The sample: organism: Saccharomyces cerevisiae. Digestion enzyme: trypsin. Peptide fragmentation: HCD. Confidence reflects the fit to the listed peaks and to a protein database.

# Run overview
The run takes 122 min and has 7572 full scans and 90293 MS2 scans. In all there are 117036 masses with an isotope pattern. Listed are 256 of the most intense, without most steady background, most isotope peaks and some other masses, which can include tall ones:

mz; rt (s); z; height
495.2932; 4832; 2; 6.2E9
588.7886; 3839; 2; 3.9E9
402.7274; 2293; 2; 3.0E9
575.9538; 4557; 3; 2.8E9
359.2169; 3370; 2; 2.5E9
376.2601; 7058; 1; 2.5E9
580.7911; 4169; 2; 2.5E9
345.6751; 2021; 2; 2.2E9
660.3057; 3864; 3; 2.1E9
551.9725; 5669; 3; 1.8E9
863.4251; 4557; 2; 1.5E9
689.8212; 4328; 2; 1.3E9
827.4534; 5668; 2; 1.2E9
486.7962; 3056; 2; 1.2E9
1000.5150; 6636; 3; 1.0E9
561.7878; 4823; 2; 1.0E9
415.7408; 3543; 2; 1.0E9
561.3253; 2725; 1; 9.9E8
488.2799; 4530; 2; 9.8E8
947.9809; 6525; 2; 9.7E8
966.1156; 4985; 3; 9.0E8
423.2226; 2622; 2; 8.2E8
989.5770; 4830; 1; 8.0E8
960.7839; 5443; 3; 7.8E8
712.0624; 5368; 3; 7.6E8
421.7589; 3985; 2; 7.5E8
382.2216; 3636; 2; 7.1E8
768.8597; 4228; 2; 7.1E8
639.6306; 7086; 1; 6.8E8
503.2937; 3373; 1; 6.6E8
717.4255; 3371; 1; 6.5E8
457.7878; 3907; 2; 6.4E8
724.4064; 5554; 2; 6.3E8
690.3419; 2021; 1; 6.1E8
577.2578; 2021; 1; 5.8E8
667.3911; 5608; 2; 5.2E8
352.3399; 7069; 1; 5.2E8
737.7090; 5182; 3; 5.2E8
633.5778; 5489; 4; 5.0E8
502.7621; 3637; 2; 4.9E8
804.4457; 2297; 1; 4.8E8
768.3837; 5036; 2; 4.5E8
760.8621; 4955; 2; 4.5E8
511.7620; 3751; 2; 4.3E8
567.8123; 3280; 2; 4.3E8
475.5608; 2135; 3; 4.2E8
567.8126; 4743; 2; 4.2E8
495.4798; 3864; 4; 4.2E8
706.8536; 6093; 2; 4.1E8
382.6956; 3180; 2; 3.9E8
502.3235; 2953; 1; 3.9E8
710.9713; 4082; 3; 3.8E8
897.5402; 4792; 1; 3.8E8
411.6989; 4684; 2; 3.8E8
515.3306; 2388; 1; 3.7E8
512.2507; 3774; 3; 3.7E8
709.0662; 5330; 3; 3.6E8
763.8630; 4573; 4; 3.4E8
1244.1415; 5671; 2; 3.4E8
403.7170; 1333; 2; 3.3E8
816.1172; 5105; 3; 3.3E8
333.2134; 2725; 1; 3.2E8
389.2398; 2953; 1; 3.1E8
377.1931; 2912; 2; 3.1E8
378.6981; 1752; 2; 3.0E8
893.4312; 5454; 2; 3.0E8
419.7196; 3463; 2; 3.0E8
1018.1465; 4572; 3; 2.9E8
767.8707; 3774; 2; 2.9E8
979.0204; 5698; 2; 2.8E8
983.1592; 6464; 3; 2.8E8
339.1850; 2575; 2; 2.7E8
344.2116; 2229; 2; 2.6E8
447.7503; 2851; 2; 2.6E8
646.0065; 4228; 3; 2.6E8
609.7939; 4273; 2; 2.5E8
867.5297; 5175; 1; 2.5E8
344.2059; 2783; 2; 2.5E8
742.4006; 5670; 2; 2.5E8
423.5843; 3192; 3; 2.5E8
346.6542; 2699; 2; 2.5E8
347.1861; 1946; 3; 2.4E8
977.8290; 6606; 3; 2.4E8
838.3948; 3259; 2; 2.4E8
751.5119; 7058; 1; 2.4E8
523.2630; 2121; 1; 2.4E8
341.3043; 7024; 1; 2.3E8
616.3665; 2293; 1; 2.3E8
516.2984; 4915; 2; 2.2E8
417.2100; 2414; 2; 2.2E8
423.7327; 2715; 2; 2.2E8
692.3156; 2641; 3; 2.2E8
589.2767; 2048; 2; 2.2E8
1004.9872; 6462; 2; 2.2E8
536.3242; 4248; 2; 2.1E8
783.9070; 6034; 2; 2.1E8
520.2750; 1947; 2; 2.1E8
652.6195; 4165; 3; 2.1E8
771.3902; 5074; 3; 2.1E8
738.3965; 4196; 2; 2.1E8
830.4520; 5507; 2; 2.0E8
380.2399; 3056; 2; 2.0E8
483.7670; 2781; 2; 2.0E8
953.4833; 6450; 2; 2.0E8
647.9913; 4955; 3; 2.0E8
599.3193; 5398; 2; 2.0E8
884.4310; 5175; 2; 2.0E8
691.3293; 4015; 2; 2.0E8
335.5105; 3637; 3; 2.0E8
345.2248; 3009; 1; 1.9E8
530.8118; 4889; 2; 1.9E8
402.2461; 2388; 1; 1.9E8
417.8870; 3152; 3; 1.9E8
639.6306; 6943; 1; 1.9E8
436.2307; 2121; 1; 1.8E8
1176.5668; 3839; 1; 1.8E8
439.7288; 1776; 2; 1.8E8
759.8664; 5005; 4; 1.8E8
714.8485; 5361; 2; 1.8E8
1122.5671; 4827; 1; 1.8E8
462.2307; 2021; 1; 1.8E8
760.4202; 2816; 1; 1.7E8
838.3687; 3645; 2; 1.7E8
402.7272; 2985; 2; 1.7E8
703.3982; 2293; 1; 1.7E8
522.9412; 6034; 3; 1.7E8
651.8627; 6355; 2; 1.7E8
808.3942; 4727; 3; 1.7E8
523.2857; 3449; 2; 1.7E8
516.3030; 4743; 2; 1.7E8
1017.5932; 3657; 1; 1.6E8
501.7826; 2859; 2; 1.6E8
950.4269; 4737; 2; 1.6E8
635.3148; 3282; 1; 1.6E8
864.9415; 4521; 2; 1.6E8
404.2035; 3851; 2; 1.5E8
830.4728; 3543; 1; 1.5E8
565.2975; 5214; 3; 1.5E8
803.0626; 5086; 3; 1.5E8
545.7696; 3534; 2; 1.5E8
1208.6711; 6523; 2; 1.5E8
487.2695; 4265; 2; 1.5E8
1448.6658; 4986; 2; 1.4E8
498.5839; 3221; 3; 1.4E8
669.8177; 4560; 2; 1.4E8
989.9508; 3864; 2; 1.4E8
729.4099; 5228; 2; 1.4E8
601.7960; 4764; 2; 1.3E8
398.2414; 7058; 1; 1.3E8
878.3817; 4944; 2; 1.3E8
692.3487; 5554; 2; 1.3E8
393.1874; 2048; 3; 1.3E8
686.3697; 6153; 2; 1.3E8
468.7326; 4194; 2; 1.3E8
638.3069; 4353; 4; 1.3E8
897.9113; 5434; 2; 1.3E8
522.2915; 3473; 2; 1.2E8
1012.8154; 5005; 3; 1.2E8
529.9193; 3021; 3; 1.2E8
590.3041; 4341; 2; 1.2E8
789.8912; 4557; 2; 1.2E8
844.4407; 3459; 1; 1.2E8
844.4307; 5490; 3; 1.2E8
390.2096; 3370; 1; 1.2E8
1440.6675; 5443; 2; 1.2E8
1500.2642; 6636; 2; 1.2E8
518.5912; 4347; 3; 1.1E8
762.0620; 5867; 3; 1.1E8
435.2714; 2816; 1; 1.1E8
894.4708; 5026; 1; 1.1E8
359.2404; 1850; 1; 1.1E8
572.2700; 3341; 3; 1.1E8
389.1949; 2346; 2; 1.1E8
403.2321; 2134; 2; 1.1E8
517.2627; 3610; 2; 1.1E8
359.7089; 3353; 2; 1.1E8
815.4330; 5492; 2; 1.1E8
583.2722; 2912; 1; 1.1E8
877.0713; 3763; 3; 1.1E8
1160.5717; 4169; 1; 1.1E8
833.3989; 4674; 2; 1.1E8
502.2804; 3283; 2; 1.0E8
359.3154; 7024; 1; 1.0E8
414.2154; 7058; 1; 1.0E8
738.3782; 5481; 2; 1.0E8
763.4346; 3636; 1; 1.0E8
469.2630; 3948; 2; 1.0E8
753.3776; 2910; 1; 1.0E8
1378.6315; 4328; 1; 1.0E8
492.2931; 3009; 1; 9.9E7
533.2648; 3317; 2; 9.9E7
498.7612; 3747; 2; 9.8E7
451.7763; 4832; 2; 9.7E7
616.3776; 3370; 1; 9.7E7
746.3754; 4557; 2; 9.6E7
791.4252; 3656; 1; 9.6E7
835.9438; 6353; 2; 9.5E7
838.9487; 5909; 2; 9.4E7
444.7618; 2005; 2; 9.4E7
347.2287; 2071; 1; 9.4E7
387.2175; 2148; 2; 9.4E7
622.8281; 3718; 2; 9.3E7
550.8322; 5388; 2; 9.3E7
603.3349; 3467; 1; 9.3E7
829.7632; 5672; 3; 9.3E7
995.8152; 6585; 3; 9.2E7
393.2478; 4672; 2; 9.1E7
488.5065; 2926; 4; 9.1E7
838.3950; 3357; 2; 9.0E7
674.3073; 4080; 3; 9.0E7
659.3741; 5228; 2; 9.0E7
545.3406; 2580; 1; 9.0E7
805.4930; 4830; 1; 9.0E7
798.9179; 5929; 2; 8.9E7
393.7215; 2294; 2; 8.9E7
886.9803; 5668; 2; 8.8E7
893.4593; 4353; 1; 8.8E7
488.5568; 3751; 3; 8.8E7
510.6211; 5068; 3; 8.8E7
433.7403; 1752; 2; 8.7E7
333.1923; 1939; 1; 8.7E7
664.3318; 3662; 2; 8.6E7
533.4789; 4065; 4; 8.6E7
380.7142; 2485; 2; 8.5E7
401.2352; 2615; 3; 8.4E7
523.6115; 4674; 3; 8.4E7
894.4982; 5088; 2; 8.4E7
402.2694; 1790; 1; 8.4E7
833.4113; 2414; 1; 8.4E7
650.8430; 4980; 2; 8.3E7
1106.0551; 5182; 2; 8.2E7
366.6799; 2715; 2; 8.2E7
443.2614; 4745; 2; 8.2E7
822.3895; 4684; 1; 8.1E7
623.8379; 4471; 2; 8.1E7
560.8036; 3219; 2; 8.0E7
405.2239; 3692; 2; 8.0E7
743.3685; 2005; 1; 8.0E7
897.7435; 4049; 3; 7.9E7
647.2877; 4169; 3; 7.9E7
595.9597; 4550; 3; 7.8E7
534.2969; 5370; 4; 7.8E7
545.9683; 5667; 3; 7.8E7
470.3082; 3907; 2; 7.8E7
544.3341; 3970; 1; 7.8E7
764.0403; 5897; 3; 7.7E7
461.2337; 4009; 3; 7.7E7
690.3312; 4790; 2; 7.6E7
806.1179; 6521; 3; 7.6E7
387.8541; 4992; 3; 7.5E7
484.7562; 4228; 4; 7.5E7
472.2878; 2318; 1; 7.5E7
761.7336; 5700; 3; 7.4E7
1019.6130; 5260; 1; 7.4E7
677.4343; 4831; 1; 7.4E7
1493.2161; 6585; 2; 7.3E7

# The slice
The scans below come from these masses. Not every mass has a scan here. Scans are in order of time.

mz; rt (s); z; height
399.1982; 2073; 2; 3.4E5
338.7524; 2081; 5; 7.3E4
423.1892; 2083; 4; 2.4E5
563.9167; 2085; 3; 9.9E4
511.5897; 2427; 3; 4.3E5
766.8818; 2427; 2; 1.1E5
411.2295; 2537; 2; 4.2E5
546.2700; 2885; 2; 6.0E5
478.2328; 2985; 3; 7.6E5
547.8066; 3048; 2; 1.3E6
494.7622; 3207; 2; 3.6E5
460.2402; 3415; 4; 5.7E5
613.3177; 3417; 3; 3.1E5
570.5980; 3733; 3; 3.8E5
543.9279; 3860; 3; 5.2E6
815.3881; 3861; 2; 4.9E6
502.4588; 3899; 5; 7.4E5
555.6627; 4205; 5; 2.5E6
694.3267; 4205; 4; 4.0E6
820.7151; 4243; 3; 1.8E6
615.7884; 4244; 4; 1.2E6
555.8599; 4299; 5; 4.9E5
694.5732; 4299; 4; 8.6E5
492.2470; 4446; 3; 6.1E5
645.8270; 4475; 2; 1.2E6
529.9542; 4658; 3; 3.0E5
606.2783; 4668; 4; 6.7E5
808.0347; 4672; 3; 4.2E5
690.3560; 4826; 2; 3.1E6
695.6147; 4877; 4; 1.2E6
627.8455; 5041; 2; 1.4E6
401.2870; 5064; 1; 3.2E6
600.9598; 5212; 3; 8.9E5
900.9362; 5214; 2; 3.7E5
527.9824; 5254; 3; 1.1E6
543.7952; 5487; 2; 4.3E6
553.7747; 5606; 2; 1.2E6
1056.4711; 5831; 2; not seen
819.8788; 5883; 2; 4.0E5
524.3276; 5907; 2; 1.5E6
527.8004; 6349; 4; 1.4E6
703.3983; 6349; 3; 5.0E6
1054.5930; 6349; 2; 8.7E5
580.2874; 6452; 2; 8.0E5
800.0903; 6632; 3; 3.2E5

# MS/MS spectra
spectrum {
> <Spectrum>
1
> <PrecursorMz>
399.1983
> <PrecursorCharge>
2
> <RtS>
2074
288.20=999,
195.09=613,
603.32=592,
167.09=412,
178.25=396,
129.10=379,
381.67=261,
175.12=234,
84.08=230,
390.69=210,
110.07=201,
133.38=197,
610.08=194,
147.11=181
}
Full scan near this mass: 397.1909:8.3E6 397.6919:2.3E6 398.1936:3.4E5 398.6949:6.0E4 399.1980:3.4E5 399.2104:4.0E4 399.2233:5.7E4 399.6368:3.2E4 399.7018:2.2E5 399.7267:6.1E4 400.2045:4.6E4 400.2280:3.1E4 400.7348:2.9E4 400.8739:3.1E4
Call: GHAEDLR
Confidence: 95%
Close rivals: n/a
Labelled peaks: 110.07 imm. H, 167.09 a2, 175.12 y1, 195.09 b2, 288.20 y2, 390.69 prec-NH3++, 603.32 y5

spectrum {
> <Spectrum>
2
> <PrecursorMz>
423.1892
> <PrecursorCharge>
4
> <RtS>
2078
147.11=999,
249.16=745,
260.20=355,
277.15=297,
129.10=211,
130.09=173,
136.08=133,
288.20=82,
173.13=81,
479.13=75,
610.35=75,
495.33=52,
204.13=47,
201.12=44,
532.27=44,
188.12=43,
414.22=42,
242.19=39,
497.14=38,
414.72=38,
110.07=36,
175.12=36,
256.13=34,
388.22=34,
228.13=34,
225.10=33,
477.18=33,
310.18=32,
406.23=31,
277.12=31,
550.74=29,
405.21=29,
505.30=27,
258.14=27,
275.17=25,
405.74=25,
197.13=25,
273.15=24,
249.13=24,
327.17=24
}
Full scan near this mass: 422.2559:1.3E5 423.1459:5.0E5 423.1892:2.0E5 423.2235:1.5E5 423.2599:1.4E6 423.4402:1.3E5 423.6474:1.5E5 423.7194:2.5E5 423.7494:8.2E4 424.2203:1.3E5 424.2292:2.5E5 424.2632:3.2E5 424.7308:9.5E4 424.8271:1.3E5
Call: SHHDIDSDHAQHYK
Confidence: 90%
Close rivals: n/a
Labelled peaks: 110.07 imm. H, 129.10 y1-H2O, 130.09 y1-NH3, 136.08 imm. Y, 147.11 y1, 225.10 b2, 310.18 y2, 477.18 b4, 550.74 y9++

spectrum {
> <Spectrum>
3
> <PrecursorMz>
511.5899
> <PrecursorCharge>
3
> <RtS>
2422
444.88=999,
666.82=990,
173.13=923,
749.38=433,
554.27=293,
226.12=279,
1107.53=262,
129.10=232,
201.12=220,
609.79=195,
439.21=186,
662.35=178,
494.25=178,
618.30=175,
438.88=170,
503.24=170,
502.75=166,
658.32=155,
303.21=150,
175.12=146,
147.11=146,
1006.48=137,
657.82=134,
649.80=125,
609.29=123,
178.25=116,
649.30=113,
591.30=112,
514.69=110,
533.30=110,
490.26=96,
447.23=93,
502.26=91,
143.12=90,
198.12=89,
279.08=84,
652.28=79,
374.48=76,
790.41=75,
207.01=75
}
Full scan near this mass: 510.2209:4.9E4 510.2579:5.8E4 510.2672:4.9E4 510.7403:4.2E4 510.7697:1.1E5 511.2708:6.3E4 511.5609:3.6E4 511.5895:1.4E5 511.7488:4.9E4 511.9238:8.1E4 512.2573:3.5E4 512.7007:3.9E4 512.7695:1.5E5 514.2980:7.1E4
Call: TVPQTSEQETEKR
Confidence: 99%
Close rivals: n/a
Labelled peaks: 173.13 a2, 175.12 y1, 198.12 PQ-CO internal, 201.12 b2, 226.12 PQ internal, 303.21 y2, 444.88 y11+++, 533.30 y4, 554.27 y9++, 609.29 y10-H2O++, 609.79 y10-NH3++, 618.30 y10++, 657.82 y11-H2O++, 658.32 y11-NH3++, 662.35 y5, 666.82 y11++, 790.41 y6, 1006.48 y8, 1107.53 y9

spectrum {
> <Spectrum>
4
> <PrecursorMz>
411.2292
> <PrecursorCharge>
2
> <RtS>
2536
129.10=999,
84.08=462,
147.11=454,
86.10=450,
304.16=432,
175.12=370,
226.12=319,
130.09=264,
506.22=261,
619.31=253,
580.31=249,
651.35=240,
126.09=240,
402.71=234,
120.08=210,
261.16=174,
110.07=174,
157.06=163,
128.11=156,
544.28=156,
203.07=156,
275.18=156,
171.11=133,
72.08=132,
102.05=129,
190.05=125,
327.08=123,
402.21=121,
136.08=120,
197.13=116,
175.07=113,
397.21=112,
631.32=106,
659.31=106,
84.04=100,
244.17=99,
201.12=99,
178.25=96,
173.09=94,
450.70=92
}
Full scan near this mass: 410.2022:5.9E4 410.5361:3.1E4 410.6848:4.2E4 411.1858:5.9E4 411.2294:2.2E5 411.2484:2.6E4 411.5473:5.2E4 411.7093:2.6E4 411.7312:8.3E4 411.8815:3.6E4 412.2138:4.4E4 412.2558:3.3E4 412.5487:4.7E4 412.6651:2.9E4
Call: [Acetyl]-KATAFNK
Confidence: 90%
Close rivals: n/a
Labelled peaks: 84.08 imm. K-NH3, 120.08 imm. F, 129.10 y1-H2O, 130.09 y1-NH3, 147.11 y1, 171.11 b1, 261.16 y2, 397.21 b4-NH3, 402.71 prec-NH3++, 544.28 b5-NH3, 580.31 y5, 651.35 y6

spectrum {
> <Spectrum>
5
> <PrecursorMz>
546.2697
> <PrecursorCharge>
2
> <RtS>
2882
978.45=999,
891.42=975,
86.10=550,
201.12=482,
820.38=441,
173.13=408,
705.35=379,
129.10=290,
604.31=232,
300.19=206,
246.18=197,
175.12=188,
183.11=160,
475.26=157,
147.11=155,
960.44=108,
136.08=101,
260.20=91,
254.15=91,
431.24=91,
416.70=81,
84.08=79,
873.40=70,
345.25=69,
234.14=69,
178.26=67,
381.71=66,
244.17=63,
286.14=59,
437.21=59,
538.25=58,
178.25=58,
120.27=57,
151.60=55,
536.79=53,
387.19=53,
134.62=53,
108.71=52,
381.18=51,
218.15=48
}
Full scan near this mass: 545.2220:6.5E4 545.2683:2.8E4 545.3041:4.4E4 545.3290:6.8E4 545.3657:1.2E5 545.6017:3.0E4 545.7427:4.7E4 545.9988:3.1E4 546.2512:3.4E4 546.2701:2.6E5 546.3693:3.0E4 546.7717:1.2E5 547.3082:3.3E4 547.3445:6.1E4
Call: ISADTENSVR
Confidence: 99%
Close rivals: n/a
Labelled peaks: 86.10 imm. L/I, 173.13 a2, 175.12 y1, 183.11 b2-H2O, 201.12 b2, 244.17 a3, 254.15 b3-H2O, 387.19 b4, 437.21 y8-H2O++, 475.26 y4, 604.31 y5, 705.35 y6, 820.38 y7, 873.40 y8-H2O, 891.42 y8, 960.44 y9-H2O, 978.45 y9

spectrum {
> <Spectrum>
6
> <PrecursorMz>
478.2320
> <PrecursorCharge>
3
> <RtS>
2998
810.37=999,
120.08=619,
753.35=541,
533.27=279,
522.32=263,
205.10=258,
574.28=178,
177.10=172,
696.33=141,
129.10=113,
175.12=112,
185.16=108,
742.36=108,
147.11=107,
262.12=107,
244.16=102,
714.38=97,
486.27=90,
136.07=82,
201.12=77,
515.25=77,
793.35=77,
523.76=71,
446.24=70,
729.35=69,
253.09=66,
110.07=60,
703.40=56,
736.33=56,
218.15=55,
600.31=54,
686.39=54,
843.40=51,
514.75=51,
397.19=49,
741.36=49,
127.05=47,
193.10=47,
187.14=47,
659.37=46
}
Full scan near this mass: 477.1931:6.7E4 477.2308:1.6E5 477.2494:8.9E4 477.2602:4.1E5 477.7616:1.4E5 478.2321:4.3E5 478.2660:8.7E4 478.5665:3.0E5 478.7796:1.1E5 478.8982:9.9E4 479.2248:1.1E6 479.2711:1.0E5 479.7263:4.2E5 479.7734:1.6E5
Call: GDITEEEHPIHR
Confidence: 90%
Close rivals: n/a
Labelled peaks: 110.07 imm. H, 175.12 y1, 514.75 y8-H2O++, 522.32 y4, 523.76 y8++, 574.28 y9++, 659.37 y5
Likely interfering peptide: FGGYSNNAK/2 at m/z 479.22, with 147.11 y1, 205.10 b2, 218.15 y2, 262.12 b3, 446.24 y4, 533.27 y5, 696.33 y6, 753.35 y7, 810.37 y8

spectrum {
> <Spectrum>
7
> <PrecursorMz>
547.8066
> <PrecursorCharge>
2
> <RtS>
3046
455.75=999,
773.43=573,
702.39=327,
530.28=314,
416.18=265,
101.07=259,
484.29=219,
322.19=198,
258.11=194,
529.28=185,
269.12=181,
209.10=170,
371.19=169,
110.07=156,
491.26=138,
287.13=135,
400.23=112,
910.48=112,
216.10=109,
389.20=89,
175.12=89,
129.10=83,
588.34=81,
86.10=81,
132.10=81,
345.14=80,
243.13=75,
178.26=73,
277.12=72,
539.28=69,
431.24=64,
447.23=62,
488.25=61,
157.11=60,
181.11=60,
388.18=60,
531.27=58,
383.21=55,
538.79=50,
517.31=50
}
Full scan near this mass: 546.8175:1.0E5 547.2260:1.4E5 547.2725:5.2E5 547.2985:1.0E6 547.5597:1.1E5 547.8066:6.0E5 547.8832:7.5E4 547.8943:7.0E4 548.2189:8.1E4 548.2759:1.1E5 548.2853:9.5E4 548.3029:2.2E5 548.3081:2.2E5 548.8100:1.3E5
Call: LAHANAQTIR
Confidence: 99%
Close rivals: n/a
Labelled peaks: 86.10 imm. L/I, 101.07 imm. Q, 110.07 imm. H, 157.11 y1-H2O, 175.12 y1, 181.11 AH-CO internal, 209.10 AH internal, 322.19 b3, 447.23 y8-NH3++, 455.75 y8++, 491.26 y9++, 517.31 y4, 588.34 y5, 702.39 y6, 773.43 y7, 910.48 y8

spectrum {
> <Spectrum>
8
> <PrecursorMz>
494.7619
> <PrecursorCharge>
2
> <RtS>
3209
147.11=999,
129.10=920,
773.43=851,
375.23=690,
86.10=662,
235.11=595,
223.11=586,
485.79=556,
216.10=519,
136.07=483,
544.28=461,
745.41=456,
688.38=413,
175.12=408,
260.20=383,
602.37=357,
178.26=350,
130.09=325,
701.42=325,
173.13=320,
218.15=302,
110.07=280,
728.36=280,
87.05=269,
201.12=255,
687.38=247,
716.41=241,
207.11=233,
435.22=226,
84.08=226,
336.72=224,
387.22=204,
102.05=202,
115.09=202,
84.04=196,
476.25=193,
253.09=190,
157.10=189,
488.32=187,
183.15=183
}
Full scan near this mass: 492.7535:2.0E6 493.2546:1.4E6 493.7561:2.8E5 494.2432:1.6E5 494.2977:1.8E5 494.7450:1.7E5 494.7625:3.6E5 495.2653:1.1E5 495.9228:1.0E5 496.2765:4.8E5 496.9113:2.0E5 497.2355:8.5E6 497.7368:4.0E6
Call: TNGNNISIR
Confidence: 99%
Close rivals: n/a
Labelled peaks: 86.10 imm. L/I, 87.05 imm. N, 175.12 y1, 216.10 b2, 375.23 y3, 387.22 y7++, 488.32 y4, 602.37 y5, 716.41 y6, 773.43 y7

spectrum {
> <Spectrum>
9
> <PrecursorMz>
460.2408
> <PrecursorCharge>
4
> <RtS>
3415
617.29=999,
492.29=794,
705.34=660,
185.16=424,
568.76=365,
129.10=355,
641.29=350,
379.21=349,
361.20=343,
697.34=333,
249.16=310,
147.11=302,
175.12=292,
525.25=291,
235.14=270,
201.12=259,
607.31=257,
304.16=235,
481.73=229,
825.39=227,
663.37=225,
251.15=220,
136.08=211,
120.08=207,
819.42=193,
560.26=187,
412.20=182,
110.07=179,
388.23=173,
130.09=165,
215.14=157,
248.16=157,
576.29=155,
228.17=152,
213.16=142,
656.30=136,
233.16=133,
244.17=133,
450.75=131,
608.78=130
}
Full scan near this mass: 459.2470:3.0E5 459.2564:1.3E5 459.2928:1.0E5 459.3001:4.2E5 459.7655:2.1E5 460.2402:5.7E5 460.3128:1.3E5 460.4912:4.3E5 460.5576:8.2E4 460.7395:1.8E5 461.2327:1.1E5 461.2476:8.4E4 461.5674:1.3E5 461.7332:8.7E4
Call: HLQLLPSSHQGHDVNR
Confidence: 99%
Close rivals: n/a
Labelled peaks: 110.07 imm. H, 175.12 y1, 251.15 b2, 361.20 b3-H2O, 379.21 b3, 388.23 y3, 481.73 y8++, 492.29 b4, 525.25 y9++, 568.76 y10++, 608.78 y11-NH3++, 617.29 y11++, 697.34 y6, 825.39 y7

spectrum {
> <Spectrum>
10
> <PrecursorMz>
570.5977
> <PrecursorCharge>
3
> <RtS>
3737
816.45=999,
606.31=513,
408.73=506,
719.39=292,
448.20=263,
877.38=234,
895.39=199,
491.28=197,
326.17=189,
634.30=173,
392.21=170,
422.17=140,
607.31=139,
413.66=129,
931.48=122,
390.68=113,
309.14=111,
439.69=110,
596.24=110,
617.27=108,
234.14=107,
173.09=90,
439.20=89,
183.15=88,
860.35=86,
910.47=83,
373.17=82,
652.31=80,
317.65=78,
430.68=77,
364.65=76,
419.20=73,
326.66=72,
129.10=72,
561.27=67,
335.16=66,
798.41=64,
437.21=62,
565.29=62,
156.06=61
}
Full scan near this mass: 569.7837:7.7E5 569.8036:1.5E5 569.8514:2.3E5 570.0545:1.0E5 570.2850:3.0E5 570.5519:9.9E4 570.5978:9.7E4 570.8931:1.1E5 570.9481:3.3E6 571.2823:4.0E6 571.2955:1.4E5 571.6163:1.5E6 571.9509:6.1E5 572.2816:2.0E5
Call: TEGELSQ[Deamidated]DLDTSPTSK selected as M+1
Confidence: 35%
Close rivals: EDNTGINTDTKEASSK 15%; something else 50%
Labelled peaks under the best match: 129.10 y1-H2O, 234.14 y2, 617.27 b6

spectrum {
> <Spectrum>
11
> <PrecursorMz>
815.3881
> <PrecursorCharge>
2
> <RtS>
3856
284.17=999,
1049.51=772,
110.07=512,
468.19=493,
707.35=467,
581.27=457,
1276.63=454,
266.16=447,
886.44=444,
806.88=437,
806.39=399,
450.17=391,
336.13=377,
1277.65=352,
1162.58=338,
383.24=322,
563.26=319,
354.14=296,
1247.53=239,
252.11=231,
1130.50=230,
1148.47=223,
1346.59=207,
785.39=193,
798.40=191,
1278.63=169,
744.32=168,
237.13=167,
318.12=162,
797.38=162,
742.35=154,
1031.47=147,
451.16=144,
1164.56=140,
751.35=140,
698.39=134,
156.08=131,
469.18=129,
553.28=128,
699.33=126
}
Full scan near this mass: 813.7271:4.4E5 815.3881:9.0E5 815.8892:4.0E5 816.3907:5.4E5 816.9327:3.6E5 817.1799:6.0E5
Call: ESHNLYTC[+71.0371]EVVHK
Confidence: 90%
Close rivals: n/a
Labelled peaks: 110.07 imm. H, 237.13 VH internal, 252.11 HN internal, 266.16 y2-H2O, 284.17 y2, 336.13 b3-H2O, 354.14 b3, 383.24 y3, 450.17 b4-H2O, 451.16 b4-NH3, 468.19 b4, 553.28 a5, 563.26 b5-H2O, 581.27 b5, 707.35 y11++, 742.35 y12-NH3++, 785.39 y6, 806.39 prec-H2O++, 806.88 prec-NH3++, 886.44 y7, 1049.51 y8, 1148.47 b9, 1162.58 y9, 1247.53 b10, 1276.63 y10, 1346.59 b11

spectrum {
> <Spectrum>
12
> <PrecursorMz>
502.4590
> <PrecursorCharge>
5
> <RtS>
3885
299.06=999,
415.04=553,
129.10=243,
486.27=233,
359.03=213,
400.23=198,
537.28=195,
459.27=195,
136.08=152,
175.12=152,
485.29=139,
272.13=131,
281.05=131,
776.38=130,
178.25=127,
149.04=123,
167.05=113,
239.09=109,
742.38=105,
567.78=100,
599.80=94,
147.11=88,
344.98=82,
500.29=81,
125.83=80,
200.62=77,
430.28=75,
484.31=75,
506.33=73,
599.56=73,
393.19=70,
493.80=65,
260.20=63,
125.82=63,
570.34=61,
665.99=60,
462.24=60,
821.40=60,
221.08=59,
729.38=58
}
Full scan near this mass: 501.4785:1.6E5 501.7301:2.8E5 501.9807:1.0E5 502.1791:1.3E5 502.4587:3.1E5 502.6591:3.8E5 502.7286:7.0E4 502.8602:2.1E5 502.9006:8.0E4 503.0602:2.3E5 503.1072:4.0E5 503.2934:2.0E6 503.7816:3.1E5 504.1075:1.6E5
Call: LKDKDGNEFM[Oxidation]LKPPHGDGLPQR
Confidence: 90%
Close rivals: n/a
Labelled peaks: 175.12 y1, 200.62 y3++, 400.23 y3, 537.28 y10++, 570.34 y5, 665.99 b18+++, 742.38 y7

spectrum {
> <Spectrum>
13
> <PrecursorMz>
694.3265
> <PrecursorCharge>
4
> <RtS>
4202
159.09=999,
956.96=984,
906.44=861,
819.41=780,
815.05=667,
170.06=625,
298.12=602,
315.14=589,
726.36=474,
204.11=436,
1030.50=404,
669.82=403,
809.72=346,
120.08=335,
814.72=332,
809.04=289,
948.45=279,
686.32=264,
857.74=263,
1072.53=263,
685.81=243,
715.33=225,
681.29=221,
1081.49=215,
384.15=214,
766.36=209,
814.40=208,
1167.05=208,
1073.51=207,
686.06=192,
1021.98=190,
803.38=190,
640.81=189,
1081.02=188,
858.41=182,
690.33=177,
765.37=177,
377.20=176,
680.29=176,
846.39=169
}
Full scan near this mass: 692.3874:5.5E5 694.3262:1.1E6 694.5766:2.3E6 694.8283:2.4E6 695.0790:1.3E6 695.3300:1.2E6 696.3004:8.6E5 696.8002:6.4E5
Call: WQQGNTFTC[+71.0371]SVLHEGLHNHHTEK
Confidence: 90%
Close rivals: n/a
Labelled peaks: 120.08 imm. F, 159.09 imm. W, 298.12 b2-NH3, 315.14 b2, 377.20 y3, 669.82 y11++, 726.36 y12++, 765.37 y6, 819.41 y14++, 906.44 y15++, 948.45 y16-NH3++, 956.96 y16++, 1021.98 y17-NH3++, 1030.50 y17++, 1072.53 y9, 1081.02 y18++

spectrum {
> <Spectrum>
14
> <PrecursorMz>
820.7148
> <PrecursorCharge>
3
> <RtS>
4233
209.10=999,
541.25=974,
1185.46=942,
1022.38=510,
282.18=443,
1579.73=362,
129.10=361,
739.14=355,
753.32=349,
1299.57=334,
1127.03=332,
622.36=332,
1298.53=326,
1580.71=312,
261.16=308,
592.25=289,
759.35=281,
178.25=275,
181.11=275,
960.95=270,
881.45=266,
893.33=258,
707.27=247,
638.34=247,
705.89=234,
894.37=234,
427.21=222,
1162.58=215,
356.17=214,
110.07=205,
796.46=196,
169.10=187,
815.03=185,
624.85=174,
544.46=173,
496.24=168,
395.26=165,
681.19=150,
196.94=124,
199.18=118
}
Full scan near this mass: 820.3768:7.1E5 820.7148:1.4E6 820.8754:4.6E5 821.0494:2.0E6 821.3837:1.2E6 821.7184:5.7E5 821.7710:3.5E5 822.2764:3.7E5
Call: HAFANPDKPALIYEADDESDNK
Confidence: 99%
Close rivals: n/a
Labelled peaks: 110.07 imm. H, 129.10 y1-H2O, 169.10 PA internal, 181.11 a2, 209.10 b2, 261.16 y2, 282.18 PAL internal, 356.17 b3, 395.26 PALI internal, 427.21 b4, 541.25 b5, 592.25 y5, 638.34 b12++, 707.27 y6, 753.32 b7, 815.03 prec-NH3+++, 893.33 y8, 1022.38 y9, 1162.58 b11, 1185.46 y10, 1298.53 y11, 1579.73 y14

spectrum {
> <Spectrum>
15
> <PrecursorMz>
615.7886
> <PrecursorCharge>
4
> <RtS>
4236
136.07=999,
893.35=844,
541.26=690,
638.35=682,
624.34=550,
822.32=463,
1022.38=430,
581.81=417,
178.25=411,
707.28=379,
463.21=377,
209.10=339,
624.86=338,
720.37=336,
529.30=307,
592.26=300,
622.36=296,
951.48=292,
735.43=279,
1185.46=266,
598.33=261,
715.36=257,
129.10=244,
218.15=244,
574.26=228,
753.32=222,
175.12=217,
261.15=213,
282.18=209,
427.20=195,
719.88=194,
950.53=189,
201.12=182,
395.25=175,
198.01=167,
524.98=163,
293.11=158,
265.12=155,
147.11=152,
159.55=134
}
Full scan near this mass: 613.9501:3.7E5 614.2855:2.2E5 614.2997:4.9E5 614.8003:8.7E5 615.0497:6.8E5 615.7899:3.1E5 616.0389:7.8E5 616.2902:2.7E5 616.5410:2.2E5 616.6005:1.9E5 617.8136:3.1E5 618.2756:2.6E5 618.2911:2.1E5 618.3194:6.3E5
Same neutral mass as scan 14, at another charge and at about the same time. Recurring here: that scan's b5, b12++, y2, y5, y6, y8, y9 and y10.
Call: HAFANPDKPALIYEADDESDNK
Confidence: 99%
Close rivals: n/a
Labelled peaks: 129.10 y1-H2O, 136.07 imm. Y, 147.11 y1, 209.10 b2, 261.15 y2, 265.12 YE-CO internal, 282.18 PAL internal, 293.11 YE internal, 427.20 b4, 463.21 y4, 541.26 b5, 581.81 b11++, 592.26 y5, 622.36 PDKPAL internal, 638.35 b12++, 707.28 y6, 719.88 b13++, 822.32 y7, 893.35 y8, 1022.38 y9, 1185.46 y10

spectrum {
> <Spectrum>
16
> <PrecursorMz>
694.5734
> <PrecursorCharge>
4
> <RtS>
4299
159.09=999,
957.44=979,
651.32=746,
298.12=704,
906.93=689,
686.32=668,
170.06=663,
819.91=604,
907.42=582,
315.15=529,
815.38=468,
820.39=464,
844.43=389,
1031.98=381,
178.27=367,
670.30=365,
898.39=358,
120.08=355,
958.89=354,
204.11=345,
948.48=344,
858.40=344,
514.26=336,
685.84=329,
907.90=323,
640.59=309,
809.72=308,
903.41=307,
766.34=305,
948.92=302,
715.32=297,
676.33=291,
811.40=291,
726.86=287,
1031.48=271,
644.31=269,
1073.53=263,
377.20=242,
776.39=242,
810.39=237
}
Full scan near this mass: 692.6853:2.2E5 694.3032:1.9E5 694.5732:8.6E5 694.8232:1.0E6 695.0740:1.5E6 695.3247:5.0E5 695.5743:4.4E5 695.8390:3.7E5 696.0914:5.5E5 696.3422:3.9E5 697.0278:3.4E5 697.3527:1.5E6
Against scan 13, the neutral mass is about 0.99 Da heavier. The peaks in common include that scan's b2 and y3. Shifted by that mass, divided by the ion's charge: scan 13's y6 to 766.34, y9 to 1073.53, y11++ to 670.30, y12++ to 726.86, y14++ to 819.91.
Call: WQQGNTFTC[+71.0371]SVLHEGLHN[+0.9840]HHTEK
Confidence: 90%
Close rivals: n/a
Labelled peaks: 120.08 imm. F, 159.09 imm. W, 298.12 b2-NH3, 315.15 b2, 377.20 y3, 514.26 y4, 651.32 y5, 670.30 y11++, 715.32 b6, 726.86 y12++, 766.34 y6, 776.39 y13++, 811.40 y14-NH3++, 819.91 y14++, 903.41 y7, 906.93 y15++, 948.92 y16-NH3++, 957.44 y16++, 1073.53 y9

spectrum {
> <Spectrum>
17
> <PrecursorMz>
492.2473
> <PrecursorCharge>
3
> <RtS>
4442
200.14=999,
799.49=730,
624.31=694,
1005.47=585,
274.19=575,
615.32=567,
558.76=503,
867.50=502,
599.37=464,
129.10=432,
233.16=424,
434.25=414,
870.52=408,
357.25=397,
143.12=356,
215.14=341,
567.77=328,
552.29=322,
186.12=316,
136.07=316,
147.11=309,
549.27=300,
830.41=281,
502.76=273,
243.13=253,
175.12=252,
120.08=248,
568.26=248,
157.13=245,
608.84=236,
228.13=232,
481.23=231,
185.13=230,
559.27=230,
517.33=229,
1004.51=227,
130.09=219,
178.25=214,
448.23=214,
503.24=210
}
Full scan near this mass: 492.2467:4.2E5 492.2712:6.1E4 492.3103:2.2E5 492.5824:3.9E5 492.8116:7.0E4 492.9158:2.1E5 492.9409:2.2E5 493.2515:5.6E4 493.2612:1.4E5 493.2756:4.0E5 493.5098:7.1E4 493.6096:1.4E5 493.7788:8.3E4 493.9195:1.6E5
Call: NLLEDDEEELKK
Confidence: 90%
Close rivals: n/a
Labelled peaks: 129.10 y1-H2O, 130.09 y1-NH3, 147.11 y1, 200.14 a2, 228.13 b2, 503.24 y8++, 517.33 y4, 558.76 y9-H2O++, 567.77 y9++, 568.26 b5-NH3, 624.31 y10++, 1005.47 y8

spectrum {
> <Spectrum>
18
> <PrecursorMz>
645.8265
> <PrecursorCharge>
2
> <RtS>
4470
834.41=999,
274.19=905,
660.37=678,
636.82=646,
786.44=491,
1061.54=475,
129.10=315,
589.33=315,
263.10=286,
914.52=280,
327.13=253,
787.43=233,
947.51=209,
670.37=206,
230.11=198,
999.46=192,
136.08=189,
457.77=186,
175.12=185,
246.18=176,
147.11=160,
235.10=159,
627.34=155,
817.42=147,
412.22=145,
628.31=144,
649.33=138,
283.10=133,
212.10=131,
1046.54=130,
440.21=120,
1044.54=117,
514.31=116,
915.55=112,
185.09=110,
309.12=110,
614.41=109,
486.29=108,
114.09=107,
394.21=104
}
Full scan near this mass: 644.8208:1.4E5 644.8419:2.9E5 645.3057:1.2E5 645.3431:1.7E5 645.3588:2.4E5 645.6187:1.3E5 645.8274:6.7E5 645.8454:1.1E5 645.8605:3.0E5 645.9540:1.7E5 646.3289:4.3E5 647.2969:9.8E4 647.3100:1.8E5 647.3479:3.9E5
Call: QTNLC[+71.0371]ASLDVR
Confidence: 90%
Close rivals: n/a
Labelled peaks: 175.12 y1, 212.10 b2-H2O, 230.11 b2, 274.19 y2, 327.13 b3-NH3, 440.21 b4-NH3, 589.33 y5, 636.82 prec-H2O++, 660.37 y6, 834.41 y7, 999.46 b9-H2O, 1061.54 y9

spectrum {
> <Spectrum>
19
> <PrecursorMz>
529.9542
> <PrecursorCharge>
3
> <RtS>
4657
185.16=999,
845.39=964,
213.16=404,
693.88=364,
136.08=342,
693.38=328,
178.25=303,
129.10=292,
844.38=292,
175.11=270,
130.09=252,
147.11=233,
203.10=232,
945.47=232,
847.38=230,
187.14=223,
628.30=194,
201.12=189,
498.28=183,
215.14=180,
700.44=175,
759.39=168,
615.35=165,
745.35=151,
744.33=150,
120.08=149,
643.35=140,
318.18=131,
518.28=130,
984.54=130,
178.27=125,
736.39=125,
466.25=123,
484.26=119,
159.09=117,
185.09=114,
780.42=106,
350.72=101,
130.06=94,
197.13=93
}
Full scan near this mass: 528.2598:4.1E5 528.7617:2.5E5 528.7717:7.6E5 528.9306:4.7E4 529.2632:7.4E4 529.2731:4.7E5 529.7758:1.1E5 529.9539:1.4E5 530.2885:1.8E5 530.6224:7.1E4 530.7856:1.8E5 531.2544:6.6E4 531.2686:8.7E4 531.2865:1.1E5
Call: TTTATQHFAQLLQK
Confidence: 90%
Close rivals: n/a
Labelled peaks: 120.08 imm. F, 129.10 y1-H2O, 130.09 y1-NH3, 147.11 y1, 175.11 a2, 185.09 b2-H2O, 203.10 b2, 350.72 y6++, 484.26 y8-NH3++, 693.38 y12++, 693.88 y12++ M+1, 700.44 y6, 984.54 y8

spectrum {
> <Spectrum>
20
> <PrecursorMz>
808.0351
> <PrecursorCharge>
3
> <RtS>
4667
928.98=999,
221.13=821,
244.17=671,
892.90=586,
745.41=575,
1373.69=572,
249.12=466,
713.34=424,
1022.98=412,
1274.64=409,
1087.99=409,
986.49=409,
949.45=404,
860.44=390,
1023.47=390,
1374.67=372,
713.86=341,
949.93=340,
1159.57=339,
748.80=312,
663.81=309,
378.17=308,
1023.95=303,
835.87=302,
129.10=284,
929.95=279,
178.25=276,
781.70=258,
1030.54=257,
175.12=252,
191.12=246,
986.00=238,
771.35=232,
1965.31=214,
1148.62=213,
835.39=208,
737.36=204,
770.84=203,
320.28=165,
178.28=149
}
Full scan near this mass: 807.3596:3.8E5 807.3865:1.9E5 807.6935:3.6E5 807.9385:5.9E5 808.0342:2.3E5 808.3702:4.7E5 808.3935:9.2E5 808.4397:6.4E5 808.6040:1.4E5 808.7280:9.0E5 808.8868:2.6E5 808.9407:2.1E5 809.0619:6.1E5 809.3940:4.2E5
Call: TFEFLDEDVPDDSSNRDHKR
Confidence: 90%
Close rivals: n/a
Labelled peaks: 175.12 y1, 221.13 a2, 249.12 b2, 378.17 b3, 663.81 y11++, 713.34 y12++, 835.39 y14++, 892.90 y15++, 949.45 y16++, 1022.98 y17++

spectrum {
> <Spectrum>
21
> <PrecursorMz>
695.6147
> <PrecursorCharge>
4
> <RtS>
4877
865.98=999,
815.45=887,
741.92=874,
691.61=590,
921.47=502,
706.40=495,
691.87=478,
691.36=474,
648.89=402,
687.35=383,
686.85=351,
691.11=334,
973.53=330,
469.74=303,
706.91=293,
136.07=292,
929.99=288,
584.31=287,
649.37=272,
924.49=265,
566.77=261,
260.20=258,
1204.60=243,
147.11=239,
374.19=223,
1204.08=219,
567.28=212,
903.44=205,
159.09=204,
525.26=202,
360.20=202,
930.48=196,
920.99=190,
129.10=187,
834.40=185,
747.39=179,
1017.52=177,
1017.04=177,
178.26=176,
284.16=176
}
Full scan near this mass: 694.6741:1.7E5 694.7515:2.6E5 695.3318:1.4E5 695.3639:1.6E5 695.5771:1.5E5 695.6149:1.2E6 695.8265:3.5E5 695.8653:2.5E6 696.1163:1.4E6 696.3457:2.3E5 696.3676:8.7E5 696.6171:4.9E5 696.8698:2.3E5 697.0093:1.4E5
Call: SRKPDYSSQTFADSLRPINENIIK
Confidence: 99%
Close rivals: n/a
Labelled peaks: 129.10 y1-H2O, 136.07 imm. Y, 147.11 y1, 260.20 y2, 374.19 b6++, 525.26 b9++, 566.77 b10-H2O++, 567.28 b5-NH3, 584.31 b5, 648.89 y11++, 691.11 prec-H2O++++, 691.36 prec-NH3++++, 691.61 prec-NH3++++ M+1, 691.87 prec-NH3++++ M+2, 706.40 y12++, 741.92 y13++, 747.39 b6, 815.45 y14++, 834.40 b7, 865.98 y15++, 903.44 b8-H2O, 920.99 y16-H2O++, 929.99 y16++, 973.53 y17++, 1017.04 y18++, 1204.08 b21++, 1204.60 y21++

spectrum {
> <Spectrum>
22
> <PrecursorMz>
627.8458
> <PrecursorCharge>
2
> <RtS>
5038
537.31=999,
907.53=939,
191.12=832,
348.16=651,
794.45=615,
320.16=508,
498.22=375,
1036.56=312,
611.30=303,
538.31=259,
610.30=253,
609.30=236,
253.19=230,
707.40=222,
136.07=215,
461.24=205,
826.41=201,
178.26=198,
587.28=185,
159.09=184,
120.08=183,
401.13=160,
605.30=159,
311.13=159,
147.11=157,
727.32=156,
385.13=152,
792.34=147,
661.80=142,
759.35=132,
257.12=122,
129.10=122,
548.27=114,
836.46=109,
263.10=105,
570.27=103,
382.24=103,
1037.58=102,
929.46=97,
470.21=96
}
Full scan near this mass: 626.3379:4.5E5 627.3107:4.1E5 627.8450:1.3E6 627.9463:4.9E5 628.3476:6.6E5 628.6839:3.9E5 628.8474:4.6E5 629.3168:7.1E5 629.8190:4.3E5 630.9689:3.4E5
Call: FAELFSREKK
Confidence: 90%
Close rivals: n/a
Labelled peaks: 120.08 imm. F, 129.10 y1-H2O, 147.11 y1, 191.12 a2, 320.16 a3, 348.16 b3, 461.24 b4, 794.45 y6, 907.53 y7

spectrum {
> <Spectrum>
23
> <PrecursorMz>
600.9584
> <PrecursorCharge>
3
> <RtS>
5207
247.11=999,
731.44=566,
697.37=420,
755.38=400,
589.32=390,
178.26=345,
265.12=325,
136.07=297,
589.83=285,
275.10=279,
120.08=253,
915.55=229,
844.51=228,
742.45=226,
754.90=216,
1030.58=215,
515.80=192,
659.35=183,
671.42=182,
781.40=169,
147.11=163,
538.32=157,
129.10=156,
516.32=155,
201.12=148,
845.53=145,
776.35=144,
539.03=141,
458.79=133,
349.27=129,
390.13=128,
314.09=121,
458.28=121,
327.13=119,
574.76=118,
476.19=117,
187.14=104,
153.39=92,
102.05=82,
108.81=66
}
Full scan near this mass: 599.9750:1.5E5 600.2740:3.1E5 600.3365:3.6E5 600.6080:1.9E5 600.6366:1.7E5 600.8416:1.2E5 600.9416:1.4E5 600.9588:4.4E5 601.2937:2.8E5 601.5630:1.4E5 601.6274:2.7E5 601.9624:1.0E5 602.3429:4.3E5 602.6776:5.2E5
Call: EYDSEFDAISQQLKK
Confidence: 99%
Close rivals: n/a
Labelled peaks: 102.05 a1, 120.08 imm. F, 129.10 y1-H2O, 136.07 imm. Y, 147.11 y1, 201.12 IS internal, 265.12 a2, 275.10 b2-H2O, 390.13 b3-H2O, 458.28 y8++, 458.79 y8++ M+1, 515.80 y9++, 589.32 y10++, 697.37 y12++, 731.44 y6, 754.90 y13++, 844.51 y7, 915.55 y8, 1030.58 y9

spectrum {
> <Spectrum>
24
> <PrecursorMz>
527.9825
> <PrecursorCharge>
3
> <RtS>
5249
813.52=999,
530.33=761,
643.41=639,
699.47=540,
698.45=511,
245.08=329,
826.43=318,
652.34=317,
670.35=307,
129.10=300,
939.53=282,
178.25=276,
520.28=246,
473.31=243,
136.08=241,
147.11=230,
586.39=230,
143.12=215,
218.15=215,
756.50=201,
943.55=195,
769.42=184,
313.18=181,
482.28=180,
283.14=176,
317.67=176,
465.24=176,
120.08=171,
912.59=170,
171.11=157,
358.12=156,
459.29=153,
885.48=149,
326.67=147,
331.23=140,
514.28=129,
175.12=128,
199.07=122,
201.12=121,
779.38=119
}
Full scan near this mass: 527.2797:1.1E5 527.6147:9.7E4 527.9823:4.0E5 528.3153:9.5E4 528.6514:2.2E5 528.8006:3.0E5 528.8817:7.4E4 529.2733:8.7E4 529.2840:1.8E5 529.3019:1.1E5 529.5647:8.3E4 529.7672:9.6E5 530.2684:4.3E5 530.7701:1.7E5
Call: KAPGQSTVGLLAQLAK
Confidence: 99%
Close rivals: n/a
Labelled peaks: 129.10 y1-H2O, 143.12 GL-CO internal, 147.11 y1, 171.11 GL internal, 201.12 y2-NH3, 218.15 y2, 283.14 PGQ internal, 313.18 LAQ internal, 326.67 b7-H2O++, 331.23 y3, 459.29 y4, 465.24 b5-NH3, 482.28 b5, 530.33 y5, 643.41 y6, 652.34 b7-H2O, 670.35 b7, 756.50 y7, 769.42 b8, 813.52 y8, 826.43 b9, 912.59 y9, 939.53 b10

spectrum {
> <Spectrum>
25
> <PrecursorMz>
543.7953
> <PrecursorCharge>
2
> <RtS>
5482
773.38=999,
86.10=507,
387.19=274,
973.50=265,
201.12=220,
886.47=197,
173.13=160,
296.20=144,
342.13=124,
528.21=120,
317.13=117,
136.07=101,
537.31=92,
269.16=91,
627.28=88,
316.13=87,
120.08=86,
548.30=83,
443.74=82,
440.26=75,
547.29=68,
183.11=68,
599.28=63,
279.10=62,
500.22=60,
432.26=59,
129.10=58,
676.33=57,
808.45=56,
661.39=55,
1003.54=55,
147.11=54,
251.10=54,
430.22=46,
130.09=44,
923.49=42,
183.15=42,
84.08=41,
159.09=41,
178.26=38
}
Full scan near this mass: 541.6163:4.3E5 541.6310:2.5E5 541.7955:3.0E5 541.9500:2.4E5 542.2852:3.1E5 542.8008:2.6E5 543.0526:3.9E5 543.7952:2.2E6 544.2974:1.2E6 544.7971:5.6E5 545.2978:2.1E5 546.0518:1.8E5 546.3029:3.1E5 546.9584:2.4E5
Call: ISLPEDWVK
Confidence: 99%
Close rivals: n/a
Labelled peaks: 84.08 imm. K-NH3, 86.10 imm. L/I, 129.10 y1-H2O, 130.09 y1-NH3, 147.11 y1, 159.09 imm. W, 173.13 a2, 183.11 b2-H2O, 201.12 b2, 296.20 b3-H2O, 342.13 PED internal, 387.19 y6++, 432.26 y3, 443.74 y7++, 528.21 PEDW internal, 547.29 y4, 627.28 PEDWV internal, 676.33 y5, 773.38 y6, 886.47 y7, 973.50 y8

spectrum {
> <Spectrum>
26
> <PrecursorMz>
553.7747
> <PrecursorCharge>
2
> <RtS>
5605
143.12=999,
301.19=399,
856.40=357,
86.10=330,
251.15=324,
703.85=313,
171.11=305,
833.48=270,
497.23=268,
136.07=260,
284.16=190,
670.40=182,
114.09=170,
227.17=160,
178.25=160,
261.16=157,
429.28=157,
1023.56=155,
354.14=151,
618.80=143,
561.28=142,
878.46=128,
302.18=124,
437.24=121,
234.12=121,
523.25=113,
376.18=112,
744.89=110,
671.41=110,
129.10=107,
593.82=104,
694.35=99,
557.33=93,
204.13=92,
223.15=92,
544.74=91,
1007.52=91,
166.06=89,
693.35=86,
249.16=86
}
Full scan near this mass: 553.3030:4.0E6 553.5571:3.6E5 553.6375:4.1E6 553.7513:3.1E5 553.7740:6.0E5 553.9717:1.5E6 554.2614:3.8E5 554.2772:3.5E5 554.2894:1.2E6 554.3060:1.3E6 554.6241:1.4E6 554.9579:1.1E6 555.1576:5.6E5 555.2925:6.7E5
Call: LHWFFN[Deamidated]GGK
Confidence: 99%
Close rivals: n/a
Labelled peaks: 86.10 imm. L/I, 129.10 y1-H2O, 204.13 y2, 223.15 a2, 251.15 b2, 261.16 y3, 376.18 y4, 497.23 y8++, 523.25 y5, 856.40 y7

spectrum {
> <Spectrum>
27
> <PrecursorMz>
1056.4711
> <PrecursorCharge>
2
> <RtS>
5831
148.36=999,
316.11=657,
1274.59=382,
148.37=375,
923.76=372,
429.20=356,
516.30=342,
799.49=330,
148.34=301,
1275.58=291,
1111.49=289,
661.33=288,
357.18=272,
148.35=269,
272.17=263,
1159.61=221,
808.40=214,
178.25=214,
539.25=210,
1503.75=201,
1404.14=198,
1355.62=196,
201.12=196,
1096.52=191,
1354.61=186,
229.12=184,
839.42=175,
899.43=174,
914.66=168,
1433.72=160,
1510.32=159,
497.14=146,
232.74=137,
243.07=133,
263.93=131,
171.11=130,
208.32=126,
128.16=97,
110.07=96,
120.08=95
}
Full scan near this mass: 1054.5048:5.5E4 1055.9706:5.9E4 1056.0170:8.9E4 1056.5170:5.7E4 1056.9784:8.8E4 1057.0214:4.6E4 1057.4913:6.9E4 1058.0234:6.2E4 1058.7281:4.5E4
Call: GLEFNNYYSSEFPYEPR
Confidence: 90%
Close rivals: n/a
Labelled peaks: 120.08 imm. F, 171.11 b2, 272.17 y2, 661.33 y5, 808.40 y6, 1111.49 y9, 1274.59 y10

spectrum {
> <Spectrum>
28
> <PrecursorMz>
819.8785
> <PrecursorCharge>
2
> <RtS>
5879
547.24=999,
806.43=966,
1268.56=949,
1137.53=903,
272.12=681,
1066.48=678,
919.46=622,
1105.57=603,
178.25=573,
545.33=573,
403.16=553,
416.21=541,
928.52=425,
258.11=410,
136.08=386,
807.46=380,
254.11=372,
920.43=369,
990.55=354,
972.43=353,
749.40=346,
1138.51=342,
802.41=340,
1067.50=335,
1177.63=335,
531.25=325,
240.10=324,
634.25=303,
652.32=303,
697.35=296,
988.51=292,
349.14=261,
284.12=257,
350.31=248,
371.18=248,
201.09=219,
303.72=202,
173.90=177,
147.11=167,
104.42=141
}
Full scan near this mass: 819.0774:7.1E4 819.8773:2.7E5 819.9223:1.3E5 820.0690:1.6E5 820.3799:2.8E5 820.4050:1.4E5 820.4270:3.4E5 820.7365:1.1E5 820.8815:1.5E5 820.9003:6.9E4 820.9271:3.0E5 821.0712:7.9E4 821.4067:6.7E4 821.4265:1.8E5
Call: EAAVMAFGSIMDGPDK
Confidence: 99%
Close rivals: n/a
Labelled peaks: 147.11 y1, 201.09 b2, 254.11 b3-H2O, 272.12 b3, 416.21 y4, 1066.48 y10, 1137.53 y11, 1268.56 y12

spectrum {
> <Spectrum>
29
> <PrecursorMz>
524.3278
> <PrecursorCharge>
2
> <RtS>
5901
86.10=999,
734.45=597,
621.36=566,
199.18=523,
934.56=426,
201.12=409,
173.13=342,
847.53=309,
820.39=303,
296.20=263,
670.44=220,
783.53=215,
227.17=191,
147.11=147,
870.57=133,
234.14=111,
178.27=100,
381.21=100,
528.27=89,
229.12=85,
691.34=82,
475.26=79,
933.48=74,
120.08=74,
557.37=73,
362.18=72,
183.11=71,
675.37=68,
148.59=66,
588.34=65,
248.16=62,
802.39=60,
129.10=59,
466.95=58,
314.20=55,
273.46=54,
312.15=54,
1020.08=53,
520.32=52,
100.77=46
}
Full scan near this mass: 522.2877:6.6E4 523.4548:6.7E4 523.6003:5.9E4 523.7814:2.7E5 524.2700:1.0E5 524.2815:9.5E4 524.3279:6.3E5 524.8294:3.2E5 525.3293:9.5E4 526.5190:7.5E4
Call: LSIITM[Oxidation]LIK
Confidence: 99%
Close rivals: n/a
Labelled peaks: 86.10 imm. L/I, 129.10 y1-H2O, 147.11 y1, 173.13 a2, 183.11 b2-H2O, 199.18 II-CO internal, 201.12 b2, 227.17 II internal, 296.20 b3-H2O, 314.20 b3, 475.26 IITM[Oxidation] internal, 520.32 y4, 621.36 y5, 675.37 b6, 734.45 y6, 783.53 y7-CH4SO, 847.53 y7, 870.57 y8-CH4SO, 934.56 y8

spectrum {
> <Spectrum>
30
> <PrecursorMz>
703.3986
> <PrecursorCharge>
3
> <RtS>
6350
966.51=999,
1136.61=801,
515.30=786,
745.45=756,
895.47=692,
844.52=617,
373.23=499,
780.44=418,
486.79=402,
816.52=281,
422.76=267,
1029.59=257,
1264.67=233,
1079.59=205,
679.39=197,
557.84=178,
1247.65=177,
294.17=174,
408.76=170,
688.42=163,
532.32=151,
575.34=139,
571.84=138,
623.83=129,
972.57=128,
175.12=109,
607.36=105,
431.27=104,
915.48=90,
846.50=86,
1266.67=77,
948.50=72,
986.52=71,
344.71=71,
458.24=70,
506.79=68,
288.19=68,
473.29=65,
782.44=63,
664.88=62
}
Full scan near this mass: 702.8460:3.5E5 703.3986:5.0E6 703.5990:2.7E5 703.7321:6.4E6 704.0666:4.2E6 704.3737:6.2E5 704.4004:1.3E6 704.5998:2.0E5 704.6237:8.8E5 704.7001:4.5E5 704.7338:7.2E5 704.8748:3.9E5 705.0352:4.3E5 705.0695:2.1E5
Call: HRPIALGVQGLADTFMLLR
Confidence: 99%
Close rivals: n/a
Labelled peaks: 175.12 y1, 294.17 b2, 344.71 b6++, 373.23 b7++, 422.76 b8++, 486.79 b9++, 506.79 b10-NH3++, 515.30 b10++, 532.32 y4, 571.84 b11++, 575.34 b5, 607.36 b12++, 623.83 y11-H2O++, 664.88 b13++, 679.39 y5, 688.42 b6, 745.45 b7, 780.44 y6, 816.52 a8, 844.52 b8, 895.47 y7, 948.50 y8-H2O, 966.51 y8, 972.57 b9, 1029.59 b10, 1079.59 y9, 1136.61 y10, 1247.65 y11-NH3, 1264.67 y11

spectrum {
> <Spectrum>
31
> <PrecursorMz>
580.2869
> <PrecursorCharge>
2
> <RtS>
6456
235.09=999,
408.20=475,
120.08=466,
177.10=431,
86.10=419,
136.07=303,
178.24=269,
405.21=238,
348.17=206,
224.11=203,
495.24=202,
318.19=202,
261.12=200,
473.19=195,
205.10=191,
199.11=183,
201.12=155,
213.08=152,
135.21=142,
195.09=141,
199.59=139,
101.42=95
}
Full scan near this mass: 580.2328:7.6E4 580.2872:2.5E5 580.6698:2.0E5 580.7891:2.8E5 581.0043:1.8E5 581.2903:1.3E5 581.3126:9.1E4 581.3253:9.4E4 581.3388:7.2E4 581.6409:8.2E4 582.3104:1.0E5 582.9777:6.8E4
Call: GFISPYFITD
Confidence: 99%
Close rivals: n/a
Labelled peaks: 86.10 imm. L/I, 120.08 imm. F, 136.07 imm. Y, 177.10 a2, 201.12 IS internal, 205.10 b2, 235.09 y2, 261.12 PY internal, 318.19 b3, 405.21 b4, 495.24 y4

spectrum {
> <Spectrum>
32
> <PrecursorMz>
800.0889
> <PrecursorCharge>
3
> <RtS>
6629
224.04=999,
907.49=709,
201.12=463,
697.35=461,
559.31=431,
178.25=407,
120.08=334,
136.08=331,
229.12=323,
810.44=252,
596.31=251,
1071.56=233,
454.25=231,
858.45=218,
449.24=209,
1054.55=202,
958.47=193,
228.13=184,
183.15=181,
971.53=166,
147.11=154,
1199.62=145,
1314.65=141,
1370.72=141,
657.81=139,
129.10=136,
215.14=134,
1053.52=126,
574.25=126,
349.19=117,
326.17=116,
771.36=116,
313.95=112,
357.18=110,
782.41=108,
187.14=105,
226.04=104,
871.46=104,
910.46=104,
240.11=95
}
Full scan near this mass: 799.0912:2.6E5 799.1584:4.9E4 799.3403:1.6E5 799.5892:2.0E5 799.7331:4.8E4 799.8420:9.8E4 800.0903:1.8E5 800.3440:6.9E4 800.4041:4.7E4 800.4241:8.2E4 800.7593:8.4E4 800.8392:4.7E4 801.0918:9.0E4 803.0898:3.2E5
Call: TAGYHVDLTIQDLLDAIPDISK
Confidence: 90%
Close rivals: n/a
Labelled peaks: 129.10 y1-H2O, 136.08 imm. Y, 147.11 y1, 326.17 IPD internal, 357.18 IQD internal, 559.31 y5, 657.81 b12++, 858.45 y8, 958.47 b9, 971.53 y9, 1053.52 b10-H2O, 1071.56 b10, 1199.62 b11, 1314.65 b12

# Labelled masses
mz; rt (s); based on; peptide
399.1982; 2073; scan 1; GHAEDLR
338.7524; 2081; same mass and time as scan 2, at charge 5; SHHDIDSDHAQHYK
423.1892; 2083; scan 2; SHHDIDSDHAQHYK
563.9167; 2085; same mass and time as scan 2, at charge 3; SHHDIDSDHAQHYK
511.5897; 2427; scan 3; TVPQTSEQETEKR
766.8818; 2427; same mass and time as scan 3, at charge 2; TVPQTSEQETEKR
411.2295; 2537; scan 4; [Acetyl]-KATAFNK
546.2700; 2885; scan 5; ISADTENSVR
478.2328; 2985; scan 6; GDITEEEHPIHR
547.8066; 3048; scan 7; LAHANAQTIR
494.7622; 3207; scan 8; TNGNNISIR
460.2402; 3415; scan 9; HLQLLPSSHQGHDVNR
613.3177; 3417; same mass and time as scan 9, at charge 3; HLQLLPSSHQGHDVNR
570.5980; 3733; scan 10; TEGELSQ[Deamidated]DLDTSPTSK selected as M+1 (only a guess)
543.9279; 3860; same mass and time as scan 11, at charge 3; ESHNLYTC[+71.0371]EVVHK
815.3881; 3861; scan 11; ESHNLYTC[+71.0371]EVVHK
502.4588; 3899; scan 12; LKDKDGNEFM[Oxidation]LKPPHGDGLPQR
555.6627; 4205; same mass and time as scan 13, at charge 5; WQQGNTFTC[+71.0371]SVLHEGLHNHHTEK
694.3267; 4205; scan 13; WQQGNTFTC[+71.0371]SVLHEGLHNHHTEK
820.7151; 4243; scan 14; HAFANPDKPALIYEADDESDNK
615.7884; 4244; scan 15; HAFANPDKPALIYEADDESDNK
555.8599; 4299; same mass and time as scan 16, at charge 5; WQQGNTFTC[+71.0371]SVLHEGLHN[+0.9840]HHTEK
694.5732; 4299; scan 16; WQQGNTFTC[+71.0371]SVLHEGLHN[+0.9840]HHTEK
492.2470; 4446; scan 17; NLLEDDEEELKK
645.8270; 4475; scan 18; QTNLC[+71.0371]ASLDVR
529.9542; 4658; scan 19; TTTATQHFAQLLQK
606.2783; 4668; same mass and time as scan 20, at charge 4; TFEFLDEDVPDDSSNRDHKR
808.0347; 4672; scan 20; TFEFLDEDVPDDSSNRDHKR
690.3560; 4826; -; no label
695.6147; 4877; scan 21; SRKPDYSSQTFADSLRPINENIIK
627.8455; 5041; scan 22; FAELFSREKK
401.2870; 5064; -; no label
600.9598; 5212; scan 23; EYDSEFDAISQQLKK
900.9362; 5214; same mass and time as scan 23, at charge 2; EYDSEFDAISQQLKK
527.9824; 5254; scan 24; KAPGQSTVGLLAQLAK
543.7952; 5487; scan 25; ISLPEDWVK
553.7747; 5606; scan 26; LHWFFN[Deamidated]GGK
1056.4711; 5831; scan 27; GLEFNNYYSSEFPYEPR
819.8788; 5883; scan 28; EAAVMAFGSIMDGPDK
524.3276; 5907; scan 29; LSIITM[Oxidation]LIK
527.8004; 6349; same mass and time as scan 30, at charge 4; HRPIALGVQGLADTFMLLR
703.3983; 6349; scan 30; HRPIALGVQGLADTFMLLR
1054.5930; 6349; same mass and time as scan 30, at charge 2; HRPIALGVQGLADTFMLLR
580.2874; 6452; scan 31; GFISPYFITD
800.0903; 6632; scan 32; TAGYHVDLTIQDLLDAIPDISK